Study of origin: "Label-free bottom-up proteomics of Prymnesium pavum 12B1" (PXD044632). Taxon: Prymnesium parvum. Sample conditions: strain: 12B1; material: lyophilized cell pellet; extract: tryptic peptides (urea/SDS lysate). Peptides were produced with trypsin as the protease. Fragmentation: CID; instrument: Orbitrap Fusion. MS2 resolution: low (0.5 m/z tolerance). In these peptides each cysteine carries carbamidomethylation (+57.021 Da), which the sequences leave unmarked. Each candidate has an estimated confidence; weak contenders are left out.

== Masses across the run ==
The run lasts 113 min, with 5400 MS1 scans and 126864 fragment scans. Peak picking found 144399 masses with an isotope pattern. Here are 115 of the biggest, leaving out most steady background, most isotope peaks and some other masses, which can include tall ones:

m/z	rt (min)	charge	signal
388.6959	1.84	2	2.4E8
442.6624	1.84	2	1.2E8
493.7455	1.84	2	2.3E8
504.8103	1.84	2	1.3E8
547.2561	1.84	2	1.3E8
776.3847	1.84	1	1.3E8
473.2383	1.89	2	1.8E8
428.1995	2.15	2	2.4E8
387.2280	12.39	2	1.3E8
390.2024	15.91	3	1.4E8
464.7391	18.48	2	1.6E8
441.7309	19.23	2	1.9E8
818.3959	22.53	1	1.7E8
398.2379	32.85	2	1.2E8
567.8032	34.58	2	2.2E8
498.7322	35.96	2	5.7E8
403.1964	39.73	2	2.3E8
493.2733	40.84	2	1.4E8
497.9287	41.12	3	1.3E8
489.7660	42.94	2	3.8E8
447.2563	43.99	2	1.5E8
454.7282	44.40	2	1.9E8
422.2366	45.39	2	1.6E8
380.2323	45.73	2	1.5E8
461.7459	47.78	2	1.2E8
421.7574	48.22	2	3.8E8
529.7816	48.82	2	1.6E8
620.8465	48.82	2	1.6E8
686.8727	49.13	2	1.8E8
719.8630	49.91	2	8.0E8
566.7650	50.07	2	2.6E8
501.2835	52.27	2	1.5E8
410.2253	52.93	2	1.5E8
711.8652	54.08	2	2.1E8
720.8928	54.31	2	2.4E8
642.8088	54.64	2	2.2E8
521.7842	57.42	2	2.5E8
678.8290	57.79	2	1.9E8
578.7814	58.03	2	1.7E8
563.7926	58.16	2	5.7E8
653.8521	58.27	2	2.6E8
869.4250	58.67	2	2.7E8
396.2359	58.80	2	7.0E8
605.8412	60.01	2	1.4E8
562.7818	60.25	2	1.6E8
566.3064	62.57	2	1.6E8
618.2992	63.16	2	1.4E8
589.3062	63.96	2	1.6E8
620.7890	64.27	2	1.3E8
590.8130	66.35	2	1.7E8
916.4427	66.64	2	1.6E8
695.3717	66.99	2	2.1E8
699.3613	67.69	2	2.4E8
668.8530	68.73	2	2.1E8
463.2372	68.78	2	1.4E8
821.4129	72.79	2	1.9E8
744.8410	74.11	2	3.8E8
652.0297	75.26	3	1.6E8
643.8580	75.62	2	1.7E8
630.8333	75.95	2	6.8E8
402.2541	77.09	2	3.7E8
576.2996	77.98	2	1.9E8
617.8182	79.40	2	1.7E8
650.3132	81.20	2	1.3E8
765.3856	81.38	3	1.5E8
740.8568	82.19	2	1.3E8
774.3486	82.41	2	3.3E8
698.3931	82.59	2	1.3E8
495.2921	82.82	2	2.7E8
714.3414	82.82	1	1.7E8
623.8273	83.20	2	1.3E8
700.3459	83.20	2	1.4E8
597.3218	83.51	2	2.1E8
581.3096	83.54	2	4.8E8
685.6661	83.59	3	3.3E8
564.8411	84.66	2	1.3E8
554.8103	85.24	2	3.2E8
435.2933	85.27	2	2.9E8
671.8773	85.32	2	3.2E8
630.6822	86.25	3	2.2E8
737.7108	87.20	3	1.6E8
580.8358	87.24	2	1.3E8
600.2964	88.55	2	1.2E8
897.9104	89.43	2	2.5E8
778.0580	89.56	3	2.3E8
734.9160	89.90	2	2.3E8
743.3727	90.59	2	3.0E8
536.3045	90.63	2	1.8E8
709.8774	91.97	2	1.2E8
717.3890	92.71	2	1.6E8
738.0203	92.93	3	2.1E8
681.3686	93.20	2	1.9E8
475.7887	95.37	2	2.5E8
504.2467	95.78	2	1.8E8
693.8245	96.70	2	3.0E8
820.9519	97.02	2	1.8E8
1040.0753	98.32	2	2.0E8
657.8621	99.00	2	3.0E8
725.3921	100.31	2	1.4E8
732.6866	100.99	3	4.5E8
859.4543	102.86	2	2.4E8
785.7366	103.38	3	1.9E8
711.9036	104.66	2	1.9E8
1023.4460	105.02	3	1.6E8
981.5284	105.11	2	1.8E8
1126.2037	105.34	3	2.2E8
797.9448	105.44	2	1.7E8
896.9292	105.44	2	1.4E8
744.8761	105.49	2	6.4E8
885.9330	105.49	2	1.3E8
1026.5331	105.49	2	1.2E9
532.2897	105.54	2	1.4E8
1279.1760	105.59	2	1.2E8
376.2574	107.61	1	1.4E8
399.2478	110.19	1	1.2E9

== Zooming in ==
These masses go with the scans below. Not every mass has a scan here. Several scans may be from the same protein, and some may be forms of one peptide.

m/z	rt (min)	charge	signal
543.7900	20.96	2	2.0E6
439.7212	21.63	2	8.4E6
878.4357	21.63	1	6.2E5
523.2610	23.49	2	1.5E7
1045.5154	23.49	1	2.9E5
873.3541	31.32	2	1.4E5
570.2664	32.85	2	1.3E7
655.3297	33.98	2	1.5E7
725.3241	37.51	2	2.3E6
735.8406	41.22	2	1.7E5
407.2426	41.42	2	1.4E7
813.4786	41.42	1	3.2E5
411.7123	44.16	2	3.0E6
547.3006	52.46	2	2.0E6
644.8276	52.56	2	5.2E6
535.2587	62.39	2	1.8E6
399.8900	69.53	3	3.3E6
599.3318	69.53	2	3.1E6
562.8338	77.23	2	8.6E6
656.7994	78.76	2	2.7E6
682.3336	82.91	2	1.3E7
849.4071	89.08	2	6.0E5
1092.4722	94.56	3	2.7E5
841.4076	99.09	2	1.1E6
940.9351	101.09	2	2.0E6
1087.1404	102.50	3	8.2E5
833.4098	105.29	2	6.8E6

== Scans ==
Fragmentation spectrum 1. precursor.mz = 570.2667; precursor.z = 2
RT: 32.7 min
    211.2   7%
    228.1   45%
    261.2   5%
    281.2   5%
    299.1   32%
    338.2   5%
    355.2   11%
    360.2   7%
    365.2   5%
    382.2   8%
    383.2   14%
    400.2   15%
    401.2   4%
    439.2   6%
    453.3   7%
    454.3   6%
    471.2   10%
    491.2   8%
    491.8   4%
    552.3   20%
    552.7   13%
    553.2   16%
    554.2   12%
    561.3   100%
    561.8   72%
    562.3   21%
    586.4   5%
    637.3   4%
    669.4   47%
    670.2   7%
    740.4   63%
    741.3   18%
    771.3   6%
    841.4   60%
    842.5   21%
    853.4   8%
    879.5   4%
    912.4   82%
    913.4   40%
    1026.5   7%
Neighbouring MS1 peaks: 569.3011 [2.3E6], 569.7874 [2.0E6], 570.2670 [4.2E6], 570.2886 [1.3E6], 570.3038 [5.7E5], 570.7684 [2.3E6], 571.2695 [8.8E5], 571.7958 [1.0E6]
Likeliest peptide: INATADDTYR
Assignment confidence: 99%
Next best: nothing close
From: Aconitate hydratase B (AB1Y20_016560, A0AB34IB11)
Identified fragments:
| m/z | ion |
|---|---|
| 211.2 | b2-NH3 |
| 228.1 | b2 |
| 281.2 | b3-H2O |
| 299.1 | b3 |
| 338.2 | y2 |
| 382.2 | b4-H2O |
| 383.2 | b4-NH3 |
| 400.2 | b4 |
| 401.2 | b4 iso1 |
| 439.2 | y3 |
| 453.3 | b5-H2O |
| 471.2 | b5 |
| 554.2 | y4 |
| 561.3 | parent-H2O^2 |
| 586.4 | b6 |
| 669.4 | y5 |
| 670.2 | y5 iso1 |
| 740.4 | y6 |
| 741.3 | y6 iso1 |
| 841.4 | y7 |
| 842.5 | y7 iso1 |
| 912.4 | y8 |
| 913.4 | y8 iso1 |
| 1026.5 | y9 |

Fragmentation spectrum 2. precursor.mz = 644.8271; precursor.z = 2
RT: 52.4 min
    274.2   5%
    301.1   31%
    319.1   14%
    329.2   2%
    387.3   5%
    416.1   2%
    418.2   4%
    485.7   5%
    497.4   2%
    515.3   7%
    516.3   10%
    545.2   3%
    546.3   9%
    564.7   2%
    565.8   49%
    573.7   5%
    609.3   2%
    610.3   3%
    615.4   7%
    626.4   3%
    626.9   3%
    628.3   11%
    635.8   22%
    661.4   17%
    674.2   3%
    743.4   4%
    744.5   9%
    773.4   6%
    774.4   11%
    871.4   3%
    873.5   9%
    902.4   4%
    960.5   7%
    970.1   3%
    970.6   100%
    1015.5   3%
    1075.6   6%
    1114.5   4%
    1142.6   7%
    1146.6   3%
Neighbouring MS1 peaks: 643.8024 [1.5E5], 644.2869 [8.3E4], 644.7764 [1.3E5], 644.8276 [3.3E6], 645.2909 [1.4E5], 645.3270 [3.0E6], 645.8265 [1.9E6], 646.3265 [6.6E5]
Likeliest peptide: ASCPVIDGATAVK
Assignment confidence: 99%
Next best: nothing close
From: Aconitate hydratase B (AB1Y20_016560, A0AB34IB11)
Identified fragments:
| m/z | ion |
|---|---|
| 301.1 | b3-H2O |
| 319.1 | b3 |
| 416.1 | b4 |
| 418.2 | y4 |
| 485.7 | y10^2 |
| 515.3 | b5 |
| 546.3 | y6 |
| 565.8 | y11^2 |
| 609.3 | y12^2 |
| 610.3 | b6-H2O |
| 628.3 | b6 |
| 635.8 | parent-H2O^2 |
| 661.4 | y7 |
| 743.4 | b7 |
| 774.4 | y8 |
| 871.4 | b9 |
| 873.5 | y9 |
| 970.6 | y10 |
| 1015.5 | a11 |
| 1114.5 | a12 |
| 1142.6 | b12 |

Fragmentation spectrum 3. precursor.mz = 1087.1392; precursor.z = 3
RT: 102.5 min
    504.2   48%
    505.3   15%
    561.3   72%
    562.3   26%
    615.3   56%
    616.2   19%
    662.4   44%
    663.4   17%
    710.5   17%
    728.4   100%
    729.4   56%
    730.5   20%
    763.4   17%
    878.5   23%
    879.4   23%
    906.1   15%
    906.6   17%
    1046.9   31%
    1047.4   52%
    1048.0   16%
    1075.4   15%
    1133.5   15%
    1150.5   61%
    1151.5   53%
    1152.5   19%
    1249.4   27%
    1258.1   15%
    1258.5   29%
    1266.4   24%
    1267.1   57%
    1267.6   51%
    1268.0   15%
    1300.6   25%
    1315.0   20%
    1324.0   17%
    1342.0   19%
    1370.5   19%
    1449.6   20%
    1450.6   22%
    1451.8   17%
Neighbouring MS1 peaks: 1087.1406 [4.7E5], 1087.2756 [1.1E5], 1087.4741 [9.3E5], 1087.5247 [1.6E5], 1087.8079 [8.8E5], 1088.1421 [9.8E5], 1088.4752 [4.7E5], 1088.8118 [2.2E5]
Likeliest peptide: ACGVAGVLPGDYCEPMMTTVGSQDTTGPMTR
Assignment confidence: 90%
Next best: nothing close
From: Aconitate hydratase B (AB1Y20_016560, A0AB34IB11)
Identified fragments:
| m/z | ion |
|---|---|
| 504.2 | y4 |
| 505.3 | y4 iso1 |
| 561.3 | y5 |
| 562.3 | y5 iso1 |
| 615.3 | b7 |
| 616.2 | b7 iso1 |
| 662.4 | y6 |
| 663.4 | y6 iso1 |
| 728.4 | b8 |
| 729.4 | b8 iso1 |
| 763.4 | y7 |
| 878.5 | y8 |
| 906.1 | y17^2 |
| 1133.5 | y11-NH3 |
| 1150.5 | y11 |
| 1151.5 | y11 iso1 |
| 1249.4 | b24^2 or y12 |
| 1266.4 | y23^2 |
| 1449.6 | b14 |
| 1450.6 | b14 iso1 |

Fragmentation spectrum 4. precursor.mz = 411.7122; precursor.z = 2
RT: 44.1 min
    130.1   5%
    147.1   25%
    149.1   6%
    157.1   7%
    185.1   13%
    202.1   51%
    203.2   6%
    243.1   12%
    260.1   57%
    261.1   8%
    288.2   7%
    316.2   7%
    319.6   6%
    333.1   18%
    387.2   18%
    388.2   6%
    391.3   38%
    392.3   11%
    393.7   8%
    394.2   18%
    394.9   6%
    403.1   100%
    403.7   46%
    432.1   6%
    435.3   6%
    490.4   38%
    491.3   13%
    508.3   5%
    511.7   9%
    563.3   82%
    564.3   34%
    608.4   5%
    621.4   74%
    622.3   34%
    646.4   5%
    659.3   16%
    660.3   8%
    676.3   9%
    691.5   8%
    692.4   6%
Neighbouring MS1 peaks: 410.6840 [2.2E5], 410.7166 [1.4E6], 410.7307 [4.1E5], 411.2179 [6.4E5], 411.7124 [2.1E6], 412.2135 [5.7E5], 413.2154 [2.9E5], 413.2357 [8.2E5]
Likeliest peptide: SNMVMLK
Assignment confidence: 99%
Next best: nothing close
From: Aconitate hydratase B (AB1Y20_016560, A0AB34IB11)
Identified fragments:
| m/z | ion |
|---|---|
| 130.1 | y1-NH3 |
| 147.1 | y1 |
| 185.1 | b2-NH3 |
| 202.1 | b2 |
| 243.1 | y2-NH3 |
| 260.1 | y2 |
| 316.2 | b3-NH3 |
| 333.1 | b3 |
| 391.3 | y3 |
| 392.3 | y3 iso1 |
| 403.1 | parent-H2O^2 |
| 403.7 | parent-NH3^2 |
| 432.1 | b4 |
| 490.4 | y4 |
| 491.3 | y4 iso1 |
| 563.3 | b5 |
| 564.3 | b5 iso1 |
| 621.4 | y5 |
| 622.3 | y5 iso1 |
| 659.3 | b6-NH3 |
| 660.3 | b6-NH3 iso1 |
| 676.3 | b6 |

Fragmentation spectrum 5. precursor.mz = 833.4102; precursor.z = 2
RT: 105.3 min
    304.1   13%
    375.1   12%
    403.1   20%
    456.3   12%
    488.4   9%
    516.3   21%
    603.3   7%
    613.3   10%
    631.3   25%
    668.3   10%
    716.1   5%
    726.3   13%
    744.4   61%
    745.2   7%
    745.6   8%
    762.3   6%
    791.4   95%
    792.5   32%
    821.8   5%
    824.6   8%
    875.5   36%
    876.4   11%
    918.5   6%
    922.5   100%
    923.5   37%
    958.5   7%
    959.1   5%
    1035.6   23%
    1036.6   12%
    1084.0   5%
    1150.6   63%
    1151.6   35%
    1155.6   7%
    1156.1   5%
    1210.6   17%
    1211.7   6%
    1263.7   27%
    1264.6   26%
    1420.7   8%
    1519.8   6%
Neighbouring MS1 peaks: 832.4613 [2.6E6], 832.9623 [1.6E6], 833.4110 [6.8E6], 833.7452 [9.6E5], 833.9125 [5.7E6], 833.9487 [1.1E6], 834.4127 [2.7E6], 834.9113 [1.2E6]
Likeliest peptide: MGDVIDIMPYEGVVK
Assignment confidence: 99%
Next best: nothing close
From: Aconitate hydratase B (AB1Y20_016560, A0AB34IB11)
Identified fragments:
| m/z | ion |
|---|---|
| 304.1 | b3 |
| 375.1 | a4 |
| 403.1 | b4 |
| 488.4 | a5 |
| 516.3 | b5 |
| 603.3 | a6 |
| 613.3 | b6-H2O |
| 631.3 | b6 |
| 726.3 | b7-H2O |
| 744.4 | b7 |
| 791.4 | y7 |
| 792.5 | y7 iso1 |
| 824.6 | parent-H2O^2 |
| 875.5 | b8 |
| 876.4 | b8 iso1 |
| 922.5 | y8 |
| 923.5 | y8 iso1 |
| 1035.6 | y9 |
| 1036.6 | y9 iso1 |
| 1150.6 | y10 |
| 1151.6 | y10 iso1 |
| 1263.7 | y11 |
| 1264.6 | b11 |
| 1420.7 | b13 |
| 1519.8 | b14 |

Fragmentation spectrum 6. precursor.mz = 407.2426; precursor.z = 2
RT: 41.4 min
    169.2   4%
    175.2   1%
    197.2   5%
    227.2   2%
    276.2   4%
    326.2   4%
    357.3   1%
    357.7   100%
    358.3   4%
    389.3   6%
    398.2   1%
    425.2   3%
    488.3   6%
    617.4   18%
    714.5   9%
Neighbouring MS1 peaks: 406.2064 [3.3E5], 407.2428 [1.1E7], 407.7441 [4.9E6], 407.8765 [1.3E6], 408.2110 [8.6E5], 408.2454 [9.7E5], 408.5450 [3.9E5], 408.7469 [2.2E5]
Likeliest peptide: VPEVLTR
Assignment confidence: 99%
Next best: nothing close
From: Aconitate hydratase B (AB1Y20_016560, A0AB34IB11)
Identified fragments:
| m/z | ion |
|---|---|
| 169.2 | a2 |
| 175.2 | y1 |
| 197.2 | b2 |
| 276.2 | y2 |
| 326.2 | b3 |
| 357.7 | y6^2 |
| 389.3 | y3 |
| 425.2 | b4 |
| 488.3 | y4 |
| 617.4 | y5 |
| 714.5 | y6 |

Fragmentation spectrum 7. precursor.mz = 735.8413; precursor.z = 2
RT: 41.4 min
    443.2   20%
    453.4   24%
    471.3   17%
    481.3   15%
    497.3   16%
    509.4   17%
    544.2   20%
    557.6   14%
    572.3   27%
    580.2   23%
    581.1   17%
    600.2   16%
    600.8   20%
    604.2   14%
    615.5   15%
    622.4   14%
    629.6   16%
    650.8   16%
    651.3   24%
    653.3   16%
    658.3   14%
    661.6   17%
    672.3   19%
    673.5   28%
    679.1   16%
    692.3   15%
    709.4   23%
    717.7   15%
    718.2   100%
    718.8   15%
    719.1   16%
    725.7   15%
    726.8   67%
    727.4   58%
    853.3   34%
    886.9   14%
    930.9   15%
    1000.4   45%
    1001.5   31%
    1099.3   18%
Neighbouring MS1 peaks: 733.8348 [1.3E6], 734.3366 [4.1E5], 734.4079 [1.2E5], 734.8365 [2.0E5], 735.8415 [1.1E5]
Likeliest peptide: GEGQVFTTASSSSGR
Assignment confidence: 85%
Next best: nothing close
From: RNA helicase (AB1Y20_006806, A0AB34J2V6)
Identified fragments:
| m/z | ion |
|---|---|
| 443.2 | a5 |
| 471.3 | b5 |
| 580.2 | y6 |
| 600.2 | b6-H2O |
| 651.3 | y7 |
| 726.8 | parent-H2O^2 |
| 853.3 | y9 |
| 1000.4 | y10 |
| 1001.5 | y10 iso1 |
| 1099.3 | y11 |

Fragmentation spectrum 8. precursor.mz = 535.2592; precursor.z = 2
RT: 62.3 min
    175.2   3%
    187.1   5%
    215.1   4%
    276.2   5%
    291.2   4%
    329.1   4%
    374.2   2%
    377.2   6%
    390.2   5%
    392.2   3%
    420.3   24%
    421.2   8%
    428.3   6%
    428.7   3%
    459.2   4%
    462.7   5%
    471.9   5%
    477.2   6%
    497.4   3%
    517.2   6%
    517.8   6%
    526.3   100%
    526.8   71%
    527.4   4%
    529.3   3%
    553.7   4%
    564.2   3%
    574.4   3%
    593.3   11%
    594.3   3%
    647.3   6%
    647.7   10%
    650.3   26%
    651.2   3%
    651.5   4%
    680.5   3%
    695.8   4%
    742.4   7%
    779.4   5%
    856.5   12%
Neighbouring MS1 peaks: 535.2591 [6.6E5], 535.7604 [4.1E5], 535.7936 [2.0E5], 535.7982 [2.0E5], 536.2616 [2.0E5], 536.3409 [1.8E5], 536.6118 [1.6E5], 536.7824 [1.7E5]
Likeliest peptide: not identified

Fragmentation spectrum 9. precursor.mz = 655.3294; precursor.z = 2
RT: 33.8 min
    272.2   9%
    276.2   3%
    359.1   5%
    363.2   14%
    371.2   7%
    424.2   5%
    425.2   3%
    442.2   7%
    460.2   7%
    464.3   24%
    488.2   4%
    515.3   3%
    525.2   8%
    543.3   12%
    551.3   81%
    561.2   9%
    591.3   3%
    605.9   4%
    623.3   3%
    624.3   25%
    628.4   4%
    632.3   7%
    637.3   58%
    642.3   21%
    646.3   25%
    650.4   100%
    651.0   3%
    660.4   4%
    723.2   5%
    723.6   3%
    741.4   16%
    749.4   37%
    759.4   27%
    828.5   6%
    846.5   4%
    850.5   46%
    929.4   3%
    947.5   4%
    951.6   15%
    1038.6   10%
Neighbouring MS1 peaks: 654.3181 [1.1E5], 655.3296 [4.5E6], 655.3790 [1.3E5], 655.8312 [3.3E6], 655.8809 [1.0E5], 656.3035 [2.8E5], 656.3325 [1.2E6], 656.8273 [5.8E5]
Likeliest peptide: VGDSTTVVSTSTR
Assignment confidence: 99%
Next best: nothing close
From: Aconitate hydratase B (AB1Y20_016560, A0AB34IB11)
Identified fragments:
| m/z | ion |
|---|---|
| 272.2 | b3 |
| 276.2 | y2 |
| 359.1 | b4 |
| 363.2 | y3 |
| 442.2 | b5-H2O |
| 460.2 | b5 |
| 464.3 | y4 |
| 543.3 | b6-H2O |
| 551.3 | y5 |
| 561.2 | b6 |
| 605.9 | y12^2 |
| 642.3 | b7-H2O |
| 646.3 | parent-H2O^2 |
| 650.4 | y6 |
| 660.4 | b7 |
| 741.4 | b8-H2O |
| 749.4 | y7 |
| 759.4 | b8 |
| 828.5 | b9-H2O |
| 846.5 | b9 |
| 850.5 | y8 |
| 929.4 | b10-H2O |
| 947.5 | b10 |
| 951.6 | y9 |
| 1038.6 | y10 |

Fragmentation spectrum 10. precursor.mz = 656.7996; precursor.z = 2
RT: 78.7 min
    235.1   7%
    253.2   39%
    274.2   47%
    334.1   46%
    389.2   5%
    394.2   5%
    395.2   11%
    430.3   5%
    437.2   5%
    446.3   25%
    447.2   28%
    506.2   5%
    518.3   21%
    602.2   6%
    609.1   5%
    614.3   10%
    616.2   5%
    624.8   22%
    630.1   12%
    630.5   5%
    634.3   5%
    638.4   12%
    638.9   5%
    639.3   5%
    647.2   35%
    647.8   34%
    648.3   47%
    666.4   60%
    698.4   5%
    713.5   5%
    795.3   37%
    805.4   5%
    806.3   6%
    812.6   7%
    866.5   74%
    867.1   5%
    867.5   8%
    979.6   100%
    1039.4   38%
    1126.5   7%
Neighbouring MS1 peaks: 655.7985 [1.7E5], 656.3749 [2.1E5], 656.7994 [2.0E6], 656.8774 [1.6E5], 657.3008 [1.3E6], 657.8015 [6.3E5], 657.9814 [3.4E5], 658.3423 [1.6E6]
Likeliest peptide: WM[Oxidation]IAEGYGDVR
Assignment confidence: 99%
Next best: nothing close
From: Aconitate hydratase B (AB1Y20_016560, A0AB34IB11)
Identified fragments:
| m/z | ion |
|---|---|
| 274.2 | y2 |
| 334.1 | b2 |
| 389.2 | y3 |
| 446.3 | y4 |
| 447.2 | b3 |
| 518.3 | b4 |
| 647.2 | b5 |
| 648.3 | parent-H2O^2 |
| 666.4 | y6 |
| 795.3 | y7 |
| 866.5 | y8 |
| 979.6 | y9 |
| 1039.4 | b9 |
| 1126.5 | y10 |

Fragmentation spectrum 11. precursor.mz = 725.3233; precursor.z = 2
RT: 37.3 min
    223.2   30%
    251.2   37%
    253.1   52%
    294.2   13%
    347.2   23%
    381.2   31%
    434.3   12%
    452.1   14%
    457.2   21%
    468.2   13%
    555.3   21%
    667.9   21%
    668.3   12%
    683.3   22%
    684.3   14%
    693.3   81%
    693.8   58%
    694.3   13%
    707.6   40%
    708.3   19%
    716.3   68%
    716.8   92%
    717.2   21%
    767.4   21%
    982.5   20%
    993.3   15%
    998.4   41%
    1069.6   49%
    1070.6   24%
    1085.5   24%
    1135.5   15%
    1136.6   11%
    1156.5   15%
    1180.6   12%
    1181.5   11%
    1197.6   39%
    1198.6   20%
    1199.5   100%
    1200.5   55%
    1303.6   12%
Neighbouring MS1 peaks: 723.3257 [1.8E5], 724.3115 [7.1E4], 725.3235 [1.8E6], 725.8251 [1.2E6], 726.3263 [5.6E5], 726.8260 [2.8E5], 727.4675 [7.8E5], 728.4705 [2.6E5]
Likeliest peptide: DHQSGEQICTFK
Assignment confidence: 98%
Next best: nothing close
From: Aconitate hydratase B (AB1Y20_016560, A0AB34IB11)
Identified fragments:
| m/z | ion |
|---|---|
| 253.1 | b2 |
| 294.2 | y2 |
| 381.2 | b3 |
| 468.2 | b4 |
| 555.3 | y4 |
| 667.9 | y11^2 |
| 668.3 | y5 |
| 716.8 | parent-H2O^2 |
| 982.5 | y8 |
| 1069.6 | y9 |
| 1070.6 | y9 iso1 |
| 1156.5 | b10 |
| 1180.6 | y10-NH3 |
| 1197.6 | y10 |
| 1198.6 | y10 iso1 |
| 1303.6 | b11 |

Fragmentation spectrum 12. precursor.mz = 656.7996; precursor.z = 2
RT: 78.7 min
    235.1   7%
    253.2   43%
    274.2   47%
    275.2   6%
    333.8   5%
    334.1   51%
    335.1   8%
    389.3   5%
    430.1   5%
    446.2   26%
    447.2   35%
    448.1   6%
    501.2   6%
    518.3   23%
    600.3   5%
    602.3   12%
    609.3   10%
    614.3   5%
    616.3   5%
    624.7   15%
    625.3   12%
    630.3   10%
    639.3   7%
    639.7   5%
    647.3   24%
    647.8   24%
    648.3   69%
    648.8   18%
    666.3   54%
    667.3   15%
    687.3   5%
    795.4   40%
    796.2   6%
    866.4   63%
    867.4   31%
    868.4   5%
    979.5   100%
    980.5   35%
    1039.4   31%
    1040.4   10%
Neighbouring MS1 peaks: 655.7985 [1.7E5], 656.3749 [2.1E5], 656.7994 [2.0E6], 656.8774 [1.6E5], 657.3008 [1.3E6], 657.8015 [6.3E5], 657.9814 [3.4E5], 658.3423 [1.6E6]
Same precursor as scan 10 and at about the same time. Recurring here: that scan's b9, y2, y3, y4, y6, y7, y8 and y9.
Likeliest peptide: WM[Oxidation]IAEGYGDVR
Assignment confidence: 99%
Next best: nothing close
From: Aconitate hydratase B (AB1Y20_016560, A0AB34IB11)
Identified fragments:
| m/z | ion |
|---|---|
| 274.2 | y2 |
| 333.8 | y6^2 |
| 334.1 | b2 |
| 389.3 | y3 |
| 446.2 | y4 |
| 447.2 | b3 |
| 448.1 | b3 iso1 |
| 501.2 | b4-NH3 |
| 518.3 | b4 |
| 609.3 | y5 |
| 630.3 | b5-NH3 |
| 647.3 | b5 |
| 648.3 | parent-H2O^2 |
| 666.3 | y6 |
| 667.3 | y6 iso1 |
| 687.3 | b6-NH3 |
| 795.4 | y7 |
| 866.4 | y8 |
| 979.5 | y9 |
| 980.5 | y9 iso1 |
| 1039.4 | b9 |
| 1040.4 | b9 iso1 |

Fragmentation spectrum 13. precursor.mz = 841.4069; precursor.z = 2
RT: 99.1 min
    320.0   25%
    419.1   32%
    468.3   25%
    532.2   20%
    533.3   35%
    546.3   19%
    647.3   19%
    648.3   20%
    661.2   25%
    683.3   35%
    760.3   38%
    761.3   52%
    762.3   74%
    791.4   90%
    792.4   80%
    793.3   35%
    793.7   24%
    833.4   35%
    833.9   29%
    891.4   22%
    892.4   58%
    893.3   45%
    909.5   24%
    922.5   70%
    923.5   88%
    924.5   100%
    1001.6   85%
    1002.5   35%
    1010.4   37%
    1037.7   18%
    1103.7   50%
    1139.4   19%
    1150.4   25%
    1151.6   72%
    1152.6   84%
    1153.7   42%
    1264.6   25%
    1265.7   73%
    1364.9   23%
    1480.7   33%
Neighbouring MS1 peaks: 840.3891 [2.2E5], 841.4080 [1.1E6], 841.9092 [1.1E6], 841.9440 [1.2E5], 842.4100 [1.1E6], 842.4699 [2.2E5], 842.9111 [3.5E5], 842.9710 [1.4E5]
Relative to scan 5, the neutral mass is about 15.99 Da heavier. The peaks in common include that scan's y7, y8 and y10. Shifted by that mass: scan 5's b3 to 320.0, b4 to 419.1, b5 to 532.2, b6 to 647.3, b7 to 760.3.
Likeliest peptide: M[Oxidation]GDVIDIMPYEGVVK
Assignment confidence: 99%
Next best: nothing close
From: Aconitate hydratase B (AB1Y20_016560, A0AB34IB11)
Identified fragments:
| m/z | ion |
|---|---|
| 320.0 | b3 |
| 419.1 | b4 |
| 532.2 | b5 |
| 647.3 | b6 |
| 760.3 | b7 |
| 791.4 | y7 |
| 833.4 | parent-NH3^2 |
| 891.4 | b8 |
| 922.5 | y8 |
| 1150.4 | y10 |
| 1151.6 | b10 |

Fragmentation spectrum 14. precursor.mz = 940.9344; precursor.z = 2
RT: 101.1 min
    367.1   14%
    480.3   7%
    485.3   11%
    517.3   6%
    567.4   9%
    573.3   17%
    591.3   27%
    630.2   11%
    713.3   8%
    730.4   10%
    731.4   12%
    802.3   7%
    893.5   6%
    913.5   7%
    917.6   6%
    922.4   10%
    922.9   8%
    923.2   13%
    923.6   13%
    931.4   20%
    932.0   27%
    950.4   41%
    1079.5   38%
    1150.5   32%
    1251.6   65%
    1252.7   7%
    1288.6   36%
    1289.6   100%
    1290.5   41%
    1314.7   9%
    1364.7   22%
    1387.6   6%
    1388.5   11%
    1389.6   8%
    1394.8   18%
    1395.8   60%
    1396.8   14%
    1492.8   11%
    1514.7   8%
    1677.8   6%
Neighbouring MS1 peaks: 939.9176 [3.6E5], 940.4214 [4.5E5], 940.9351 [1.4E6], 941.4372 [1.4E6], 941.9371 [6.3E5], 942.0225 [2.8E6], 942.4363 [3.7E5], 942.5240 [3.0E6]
Likeliest peptide: MDAAQLTAEGYYSIYGK
Assignment confidence: 99%
Next best: nothing close
From: Aconitate hydratase B (AB1Y20_016560, A0AB34IB11)
Identified fragments:
| m/z | ion |
|---|---|
| 367.1 | y3 |
| 480.3 | y4 |
| 517.3 | b5 |
| 567.4 | y5 |
| 630.2 | b6 |
| 730.4 | y6 |
| 731.4 | b7 |
| 802.3 | b8 |
| 893.5 | y7 |
| 913.5 | b9-H2O |
| 931.4 | b9 |
| 932.0 | parent-H2O^2 |
| 950.4 | y8 |
| 1079.5 | y9 |
| 1150.5 | y10 |
| 1251.6 | y11 |
| 1252.7 | y11 iso1 |
| 1314.7 | b12 |
| 1364.7 | y12 |
| 1492.8 | y13 |
| 1514.7 | b14 |
| 1677.8 | b15 |

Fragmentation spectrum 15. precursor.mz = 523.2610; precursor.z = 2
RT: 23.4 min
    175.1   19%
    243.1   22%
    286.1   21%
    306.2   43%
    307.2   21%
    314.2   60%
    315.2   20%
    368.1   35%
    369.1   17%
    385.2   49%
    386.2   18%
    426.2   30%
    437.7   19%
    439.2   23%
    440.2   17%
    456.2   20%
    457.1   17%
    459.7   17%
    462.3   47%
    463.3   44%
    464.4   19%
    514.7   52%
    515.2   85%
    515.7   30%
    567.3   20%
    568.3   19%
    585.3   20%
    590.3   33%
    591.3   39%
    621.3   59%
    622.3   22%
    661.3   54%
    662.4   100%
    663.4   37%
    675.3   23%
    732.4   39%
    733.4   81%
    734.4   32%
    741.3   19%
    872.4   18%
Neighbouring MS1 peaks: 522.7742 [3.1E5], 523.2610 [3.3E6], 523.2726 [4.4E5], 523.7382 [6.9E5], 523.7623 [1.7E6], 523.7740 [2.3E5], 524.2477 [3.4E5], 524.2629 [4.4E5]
Likeliest peptide: AGNAAAQGVMR
Assignment confidence: 99%
Next best: nothing close
From: Aconitate hydratase B (AB1Y20_016560, A0AB34IB11)
Identified fragments:
| m/z | ion |
|---|---|
| 175.1 | y1 |
| 243.1 | b3 |
| 286.1 | a4 |
| 306.2 | y2 |
| 314.2 | b4 |
| 385.2 | b5 |
| 386.2 | b5 iso1 |
| 439.2 | b6-NH3 |
| 456.2 | b6 |
| 459.7 | y9^2 |
| 462.3 | y4 |
| 514.7 | parent-H2O^2 |
| 515.2 | parent-NH3^2 |
| 567.3 | b7-NH3 |
| 590.3 | y5 |
| 661.3 | y6 |
| 732.4 | y7 |

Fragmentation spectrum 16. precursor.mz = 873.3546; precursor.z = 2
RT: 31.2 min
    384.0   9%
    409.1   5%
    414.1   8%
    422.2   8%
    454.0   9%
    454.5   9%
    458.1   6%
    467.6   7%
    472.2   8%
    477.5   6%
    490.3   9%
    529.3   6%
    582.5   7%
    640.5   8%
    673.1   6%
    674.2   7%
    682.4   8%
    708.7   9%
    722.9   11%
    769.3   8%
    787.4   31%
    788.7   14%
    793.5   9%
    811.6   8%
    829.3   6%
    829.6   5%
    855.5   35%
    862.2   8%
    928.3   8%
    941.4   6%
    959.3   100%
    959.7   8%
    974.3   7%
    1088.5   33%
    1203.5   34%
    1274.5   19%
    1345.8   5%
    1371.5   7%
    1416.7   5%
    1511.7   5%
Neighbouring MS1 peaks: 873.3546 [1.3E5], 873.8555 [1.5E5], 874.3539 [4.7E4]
Likeliest peptide: EAEAAADEPQDEEADR
Assignment confidence: 99%
Next best: nothing close
From: RNA helicase (AB1Y20_006806, A0AB34J2V6)
Identified fragments:
| m/z | ion |
|---|---|
| 454.0 | b5-H2O |
| 490.3 | y4 |
| 640.5 | b7-H2O |
| 708.7 | y13^2 |
| 769.3 | b8-H2O |
| 787.4 | b8 |
| 862.2 | y7 |
| 941.4 | y8-H2O |
| 959.3 | y8 |
| 1088.5 | y9 |
| 1203.5 | y10 |
| 1274.5 | y11 |
| 1345.8 | y12 |
| 1416.7 | y13 |

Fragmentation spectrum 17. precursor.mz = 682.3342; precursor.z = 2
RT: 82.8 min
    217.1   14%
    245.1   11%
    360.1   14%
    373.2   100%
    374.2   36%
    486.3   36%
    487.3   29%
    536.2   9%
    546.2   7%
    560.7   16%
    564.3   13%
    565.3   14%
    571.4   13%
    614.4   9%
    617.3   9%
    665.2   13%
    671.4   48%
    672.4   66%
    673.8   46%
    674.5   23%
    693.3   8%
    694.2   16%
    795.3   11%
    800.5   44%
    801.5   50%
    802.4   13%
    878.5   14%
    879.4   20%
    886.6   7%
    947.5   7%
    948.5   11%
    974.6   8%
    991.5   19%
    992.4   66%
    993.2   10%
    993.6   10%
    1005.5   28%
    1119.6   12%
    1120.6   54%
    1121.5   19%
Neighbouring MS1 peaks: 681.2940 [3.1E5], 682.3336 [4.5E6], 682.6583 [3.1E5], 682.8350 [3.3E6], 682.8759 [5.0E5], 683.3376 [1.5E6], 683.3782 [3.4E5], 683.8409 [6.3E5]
Likeliest peptide: MLDGFEGQLPTR
Assignment confidence: 99%
Next best: nothing close
From: Aconitate hydratase B (AB1Y20_016560, A0AB34IB11)
Identified fragments:
| m/z | ion |
|---|---|
| 217.1 | a2 |
| 245.1 | b2 |
| 360.1 | b3 |
| 373.2 | y3 |
| 374.2 | y3 iso1 |
| 486.3 | y4 |
| 536.2 | a5 |
| 546.2 | b5-H2O |
| 560.7 | y10^2 |
| 564.3 | b5 |
| 614.4 | y5 |
| 671.4 | y6 |
| 673.8 | parent-H2O^2 |
| 693.3 | b6 |
| 800.5 | y7 |
| 878.5 | b8 |
| 947.5 | y8 |
| 991.5 | b9 |
| 1119.6 | y10 |

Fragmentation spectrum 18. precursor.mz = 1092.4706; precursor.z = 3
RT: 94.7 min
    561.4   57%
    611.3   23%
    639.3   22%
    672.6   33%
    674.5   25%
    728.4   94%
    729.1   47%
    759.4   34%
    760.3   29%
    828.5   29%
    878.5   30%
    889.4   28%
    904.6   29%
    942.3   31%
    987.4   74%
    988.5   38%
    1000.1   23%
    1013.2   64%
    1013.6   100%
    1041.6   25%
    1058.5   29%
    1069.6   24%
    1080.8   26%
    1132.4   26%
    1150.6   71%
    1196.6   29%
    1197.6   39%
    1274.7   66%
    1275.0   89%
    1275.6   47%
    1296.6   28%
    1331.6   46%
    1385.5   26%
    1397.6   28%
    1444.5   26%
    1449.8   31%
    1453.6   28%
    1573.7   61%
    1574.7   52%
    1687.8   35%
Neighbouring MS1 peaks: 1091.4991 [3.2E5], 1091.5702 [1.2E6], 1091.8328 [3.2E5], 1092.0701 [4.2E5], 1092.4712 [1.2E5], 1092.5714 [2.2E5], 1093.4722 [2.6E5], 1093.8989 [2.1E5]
Likeliest peptide: ACGVAGVLPGDYCEPMM[Oxidation]TTVGSQDTTGPMTR
Assignment confidence: 50%
Next best: ACGVAGVLPGDYCEPM[Oxidation]MTTVGSQDTTGPMTR, probability 40%
The peaks do not settle the modification site.
From: Aconitate hydratase B (AB1Y20_016560, A0AB34IB11)
Identified fragments, taking the likeliest candidate:
| m/z | ion |
|---|---|
| 561.4 | y5 |
| 728.4 | b8 |
| 878.5 | y8 |
| 1058.5 | y19^2 |
| 1150.6 | y11 |
| 1197.6 | y21^2 |
| 1274.7 | y23^2 |
| 1444.5 | y27^2 |
| 1449.8 | b14 |

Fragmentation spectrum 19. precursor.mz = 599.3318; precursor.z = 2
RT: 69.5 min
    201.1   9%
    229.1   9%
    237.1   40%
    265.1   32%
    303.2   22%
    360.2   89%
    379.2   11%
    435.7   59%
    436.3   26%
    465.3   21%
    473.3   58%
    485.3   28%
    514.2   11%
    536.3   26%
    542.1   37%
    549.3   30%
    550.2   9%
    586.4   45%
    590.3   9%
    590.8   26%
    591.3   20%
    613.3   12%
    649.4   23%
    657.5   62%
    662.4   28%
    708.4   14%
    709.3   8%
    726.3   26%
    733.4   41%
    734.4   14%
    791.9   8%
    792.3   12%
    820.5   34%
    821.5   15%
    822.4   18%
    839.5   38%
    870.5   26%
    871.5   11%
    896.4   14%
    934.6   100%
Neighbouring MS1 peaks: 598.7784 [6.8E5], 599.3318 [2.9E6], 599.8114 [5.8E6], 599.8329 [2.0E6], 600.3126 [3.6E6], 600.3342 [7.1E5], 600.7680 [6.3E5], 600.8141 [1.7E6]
Likeliest peptide: DLVHAIPYAAK
Assignment confidence: 99%
Next best: nothing close
From: Aconitate hydratase B (AB1Y20_016560, A0AB34IB11)
Identified fragments:
| m/z | ion |
|---|---|
| 201.1 | a2 or y2-NH3 |
| 229.1 | b2 |
| 435.7 | y8^2 |
| 465.3 | b4 |
| 485.3 | y9^2 |
| 536.3 | b5 |
| 542.1 | y10^2 |
| 549.3 | y5 |
| 550.2 | y5 iso1 |
| 590.3 | parent-H2O^2 |
| 649.4 | b6 |
| 662.4 | y6 |
| 733.4 | y7 |
| 734.4 | y7 iso1 |
| 870.5 | y8 |
| 871.5 | y8 iso1 |

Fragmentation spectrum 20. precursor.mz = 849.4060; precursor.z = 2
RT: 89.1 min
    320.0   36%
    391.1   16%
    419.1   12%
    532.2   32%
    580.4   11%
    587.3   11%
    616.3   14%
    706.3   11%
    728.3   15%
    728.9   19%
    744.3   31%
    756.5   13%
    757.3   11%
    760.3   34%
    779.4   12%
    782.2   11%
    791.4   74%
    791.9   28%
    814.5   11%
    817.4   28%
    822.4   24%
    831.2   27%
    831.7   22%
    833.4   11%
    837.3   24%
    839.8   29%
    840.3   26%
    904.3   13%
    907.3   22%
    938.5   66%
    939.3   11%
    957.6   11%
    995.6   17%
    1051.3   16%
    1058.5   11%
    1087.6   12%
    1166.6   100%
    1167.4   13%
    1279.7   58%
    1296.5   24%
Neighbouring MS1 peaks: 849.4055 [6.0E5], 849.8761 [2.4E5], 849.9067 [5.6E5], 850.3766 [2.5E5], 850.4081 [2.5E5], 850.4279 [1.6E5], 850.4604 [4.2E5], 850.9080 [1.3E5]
Against scan 13, this peptide measures about 16.00 Da heavier. The peaks in common include that scan's b3, b4, b5, b7 and y7. Shifted by that mass: that scan's b8 to 907.3, y8 to 938.5, y10 to 1166.6.
Likeliest peptide: M[Oxidation]GDVIDIM[Oxidation]PYEGVVK
Assignment confidence: 99%
Next best: nothing close
From: Aconitate hydratase B (AB1Y20_016560, A0AB34IB11)
Identified fragments:
| m/z | ion |
|---|---|
| 320.0 | b3 |
| 391.1 | a4 |
| 419.1 | b4 |
| 532.2 | b5 |
| 760.3 | b7 |
| 791.4 | y7 |
| 840.3 | parent-H2O^2 |
| 907.3 | b8 |
| 938.5 | y8 |
| 939.3 | y8 iso1 |
| 1166.6 | y10 |
| 1279.7 | y11 |
| 1296.5 | b11 |

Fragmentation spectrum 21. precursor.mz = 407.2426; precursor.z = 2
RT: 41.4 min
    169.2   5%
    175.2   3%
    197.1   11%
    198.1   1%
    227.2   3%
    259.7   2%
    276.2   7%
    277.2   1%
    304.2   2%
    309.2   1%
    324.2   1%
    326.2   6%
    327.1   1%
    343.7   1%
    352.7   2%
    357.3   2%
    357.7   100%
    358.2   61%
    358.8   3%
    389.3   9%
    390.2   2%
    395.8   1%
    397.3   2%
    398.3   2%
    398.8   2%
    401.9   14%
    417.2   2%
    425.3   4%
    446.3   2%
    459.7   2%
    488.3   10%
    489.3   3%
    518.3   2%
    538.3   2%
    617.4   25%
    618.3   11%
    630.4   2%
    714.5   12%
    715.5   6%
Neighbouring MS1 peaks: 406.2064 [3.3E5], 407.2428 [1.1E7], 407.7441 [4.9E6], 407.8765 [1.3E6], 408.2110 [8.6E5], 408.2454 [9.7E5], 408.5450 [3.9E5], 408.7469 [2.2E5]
Same precursor as scan 6 and at about the same time. Shared peaks include that scan's b4, y1, y2, y3, y4, y5, y6 and y6^2.
Likeliest peptide: VPEVLTR
Assignment confidence: 99%
Next best: nothing close
From: Aconitate hydratase B (AB1Y20_016560, A0AB34IB11)
Identified fragments:
| m/z | ion |
|---|---|
| 169.2 | a2 |
| 175.2 | y1 |
| 197.1 | b2 |
| 276.2 | y2 |
| 326.2 | b3 |
| 357.7 | y6^2 |
| 389.3 | y3 |
| 390.2 | y3 iso1 |
| 425.3 | b4 |
| 488.3 | y4 |
| 489.3 | y4 iso1 |
| 617.4 | y5 |
| 618.3 | y5 iso1 |
| 714.5 | y6 |
| 715.5 | y6 iso1 |

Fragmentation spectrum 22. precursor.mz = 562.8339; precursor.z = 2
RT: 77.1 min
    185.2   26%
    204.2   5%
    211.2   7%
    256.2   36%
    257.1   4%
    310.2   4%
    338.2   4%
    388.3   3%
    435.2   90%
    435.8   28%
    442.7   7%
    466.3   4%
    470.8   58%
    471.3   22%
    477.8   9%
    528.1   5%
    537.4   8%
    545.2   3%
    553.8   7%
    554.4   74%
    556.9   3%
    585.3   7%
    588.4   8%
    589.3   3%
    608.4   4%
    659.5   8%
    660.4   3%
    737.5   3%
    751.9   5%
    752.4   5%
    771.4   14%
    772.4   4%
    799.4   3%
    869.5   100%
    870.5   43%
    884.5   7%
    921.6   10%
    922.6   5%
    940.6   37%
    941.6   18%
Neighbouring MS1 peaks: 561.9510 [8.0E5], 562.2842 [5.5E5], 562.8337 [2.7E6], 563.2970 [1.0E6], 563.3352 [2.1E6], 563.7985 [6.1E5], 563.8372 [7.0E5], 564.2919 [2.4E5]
Likeliest peptide: ALAPIAAEALGK
Assignment confidence: 99%
Next best: nothing close
From: Aconitate hydratase B (AB1Y20_016560, A0AB34IB11)
Identified fragments:
| m/z | ion |
|---|---|
| 185.2 | b2 |
| 204.2 | y2 |
| 256.2 | b3 |
| 388.3 | y4 |
| 435.2 | y9^2 |
| 466.3 | b5 |
| 470.8 | y10^2 |
| 537.4 | b6 |
| 588.4 | y6 |
| 589.3 | y6 iso1 |
| 608.4 | b7 |
| 659.5 | y7 |
| 660.4 | y7 iso1 |
| 737.5 | b8 |
| 869.5 | y9 |
| 870.5 | y9 iso1 |
| 921.6 | b10 |
| 940.6 | y10 |
| 941.6 | y10 iso1 |

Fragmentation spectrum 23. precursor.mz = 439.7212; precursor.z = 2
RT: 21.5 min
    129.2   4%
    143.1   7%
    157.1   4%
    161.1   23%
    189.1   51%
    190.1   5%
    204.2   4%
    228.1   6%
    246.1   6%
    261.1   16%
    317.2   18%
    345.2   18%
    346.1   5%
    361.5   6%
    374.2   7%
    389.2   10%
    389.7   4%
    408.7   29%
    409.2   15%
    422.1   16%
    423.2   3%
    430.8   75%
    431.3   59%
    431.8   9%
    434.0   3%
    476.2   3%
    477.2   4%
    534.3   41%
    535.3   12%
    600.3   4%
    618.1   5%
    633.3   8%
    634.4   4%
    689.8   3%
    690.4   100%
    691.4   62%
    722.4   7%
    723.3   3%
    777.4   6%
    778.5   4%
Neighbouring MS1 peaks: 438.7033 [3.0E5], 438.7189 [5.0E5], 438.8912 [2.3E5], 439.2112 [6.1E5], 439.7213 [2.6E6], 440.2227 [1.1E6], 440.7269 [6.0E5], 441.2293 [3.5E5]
Likeliest peptide: TSGVCIGGK
Assignment confidence: 99%
Next best: nothing close
From: Aconitate hydratase B (AB1Y20_016560, A0AB34IB11)
Identified fragments:
| m/z | ion |
|---|---|
| 129.2 | y1-H2O |
| 161.1 | a2 |
| 189.1 | b2 |
| 204.2 | y2 |
| 228.1 | b3-H2O |
| 246.1 | b3 |
| 261.1 | y3 |
| 317.2 | y6^2 or a4 |
| 345.2 | b4 |
| 374.2 | y4 |
| 389.2 | y8^2 |
| 430.8 | parent-H2O^2 |
| 477.2 | a5 |
| 534.3 | y5 |
| 535.3 | y5 iso1 |
| 600.3 | b6-H2O |
| 633.3 | y6 |
| 690.4 | y7 |
| 777.4 | y8 |
| 778.5 | y8 iso1 |

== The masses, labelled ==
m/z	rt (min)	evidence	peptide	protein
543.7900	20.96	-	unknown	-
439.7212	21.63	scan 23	TSGVCIGGK	Aconitate hydratase B (A0AB34IB11)
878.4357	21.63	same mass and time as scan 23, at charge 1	TSGVCIGGK	Aconitate hydratase B (A0AB34IB11)
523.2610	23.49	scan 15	AGNAAAQGVMR	Aconitate hydratase B (A0AB34IB11)
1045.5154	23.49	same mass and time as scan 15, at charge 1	AGNAAAQGVMR	Aconitate hydratase B (A0AB34IB11)
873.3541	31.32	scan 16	EAEAAADEPQDEEADR	RNA helicase (A0AB34J2V6)
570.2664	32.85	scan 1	INATADDTYR	Aconitate hydratase B (A0AB34IB11)
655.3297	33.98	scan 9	VGDSTTVVSTSTR	Aconitate hydratase B (A0AB34IB11)
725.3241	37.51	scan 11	DHQSGEQICTFK	Aconitate hydratase B (A0AB34IB11)
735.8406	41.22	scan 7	GEGQVFTTASSSSGR	RNA helicase (A0AB34J2V6)
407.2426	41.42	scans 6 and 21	VPEVLTR	Aconitate hydratase B (A0AB34IB11)
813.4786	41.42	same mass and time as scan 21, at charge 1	VPEVLTR	Aconitate hydratase B (A0AB34IB11)
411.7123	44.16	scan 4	SNMVMLK	Aconitate hydratase B (A0AB34IB11)
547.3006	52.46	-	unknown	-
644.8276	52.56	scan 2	ASCPVIDGATAVK	Aconitate hydratase B (A0AB34IB11)
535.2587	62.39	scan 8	unknown	-
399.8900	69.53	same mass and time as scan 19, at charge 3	DLVHAIPYAAK	Aconitate hydratase B (A0AB34IB11)
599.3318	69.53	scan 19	DLVHAIPYAAK	Aconitate hydratase B (A0AB34IB11)
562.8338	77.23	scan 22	ALAPIAAEALGK	Aconitate hydratase B (A0AB34IB11)
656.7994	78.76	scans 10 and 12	WM[Oxidation]IAEGYGDVR	Aconitate hydratase B (A0AB34IB11)
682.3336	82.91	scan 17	MLDGFEGQLPTR	Aconitate hydratase B (A0AB34IB11)
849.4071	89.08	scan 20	M[Oxidation]GDVIDIM[Oxidation]PYEGVVK	Aconitate hydratase B (A0AB34IB11)
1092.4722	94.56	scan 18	ACGVAGVLPGDYCEPMM[Oxidation]TTVGSQDTTGPMTR (site uncertain)	Aconitate hydratase B (A0AB34IB11)
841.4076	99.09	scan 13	M[Oxidation]GDVIDIMPYEGVVK	Aconitate hydratase B (A0AB34IB11)
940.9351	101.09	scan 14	MDAAQLTAEGYYSIYGK	Aconitate hydratase B (A0AB34IB11)
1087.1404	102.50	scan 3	ACGVAGVLPGDYCEPMMTTVGSQDTTGPMTR	Aconitate hydratase B (A0AB34IB11)
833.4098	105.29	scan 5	MGDVIDIMPYEGVVK	Aconitate hydratase B (A0AB34IB11)

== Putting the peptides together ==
- Scans 1, 2, 3, 4, 5, 6, 9, 10, 11, 12, 13, 14, 15, 17, 18, 19, 20, 21, 22 and 23: 15 peptides of Aconitate hydratase B (AB1Y20_016560, A0AB34IB11). These scans cover residues 108-120, 142-153, 170-180, 194-200, 294-302, 328-354, 417-447, 573-583, 647-664, 748-759, 768-784, 804-816 and 858-867 of its 900 residues.
- Scans 7 and 16: 2 peptides of RNA helicase (AB1Y20_006806, A0AB34J2V6). These scans cover residues 117-131 and 220-235 of its 1170 residues.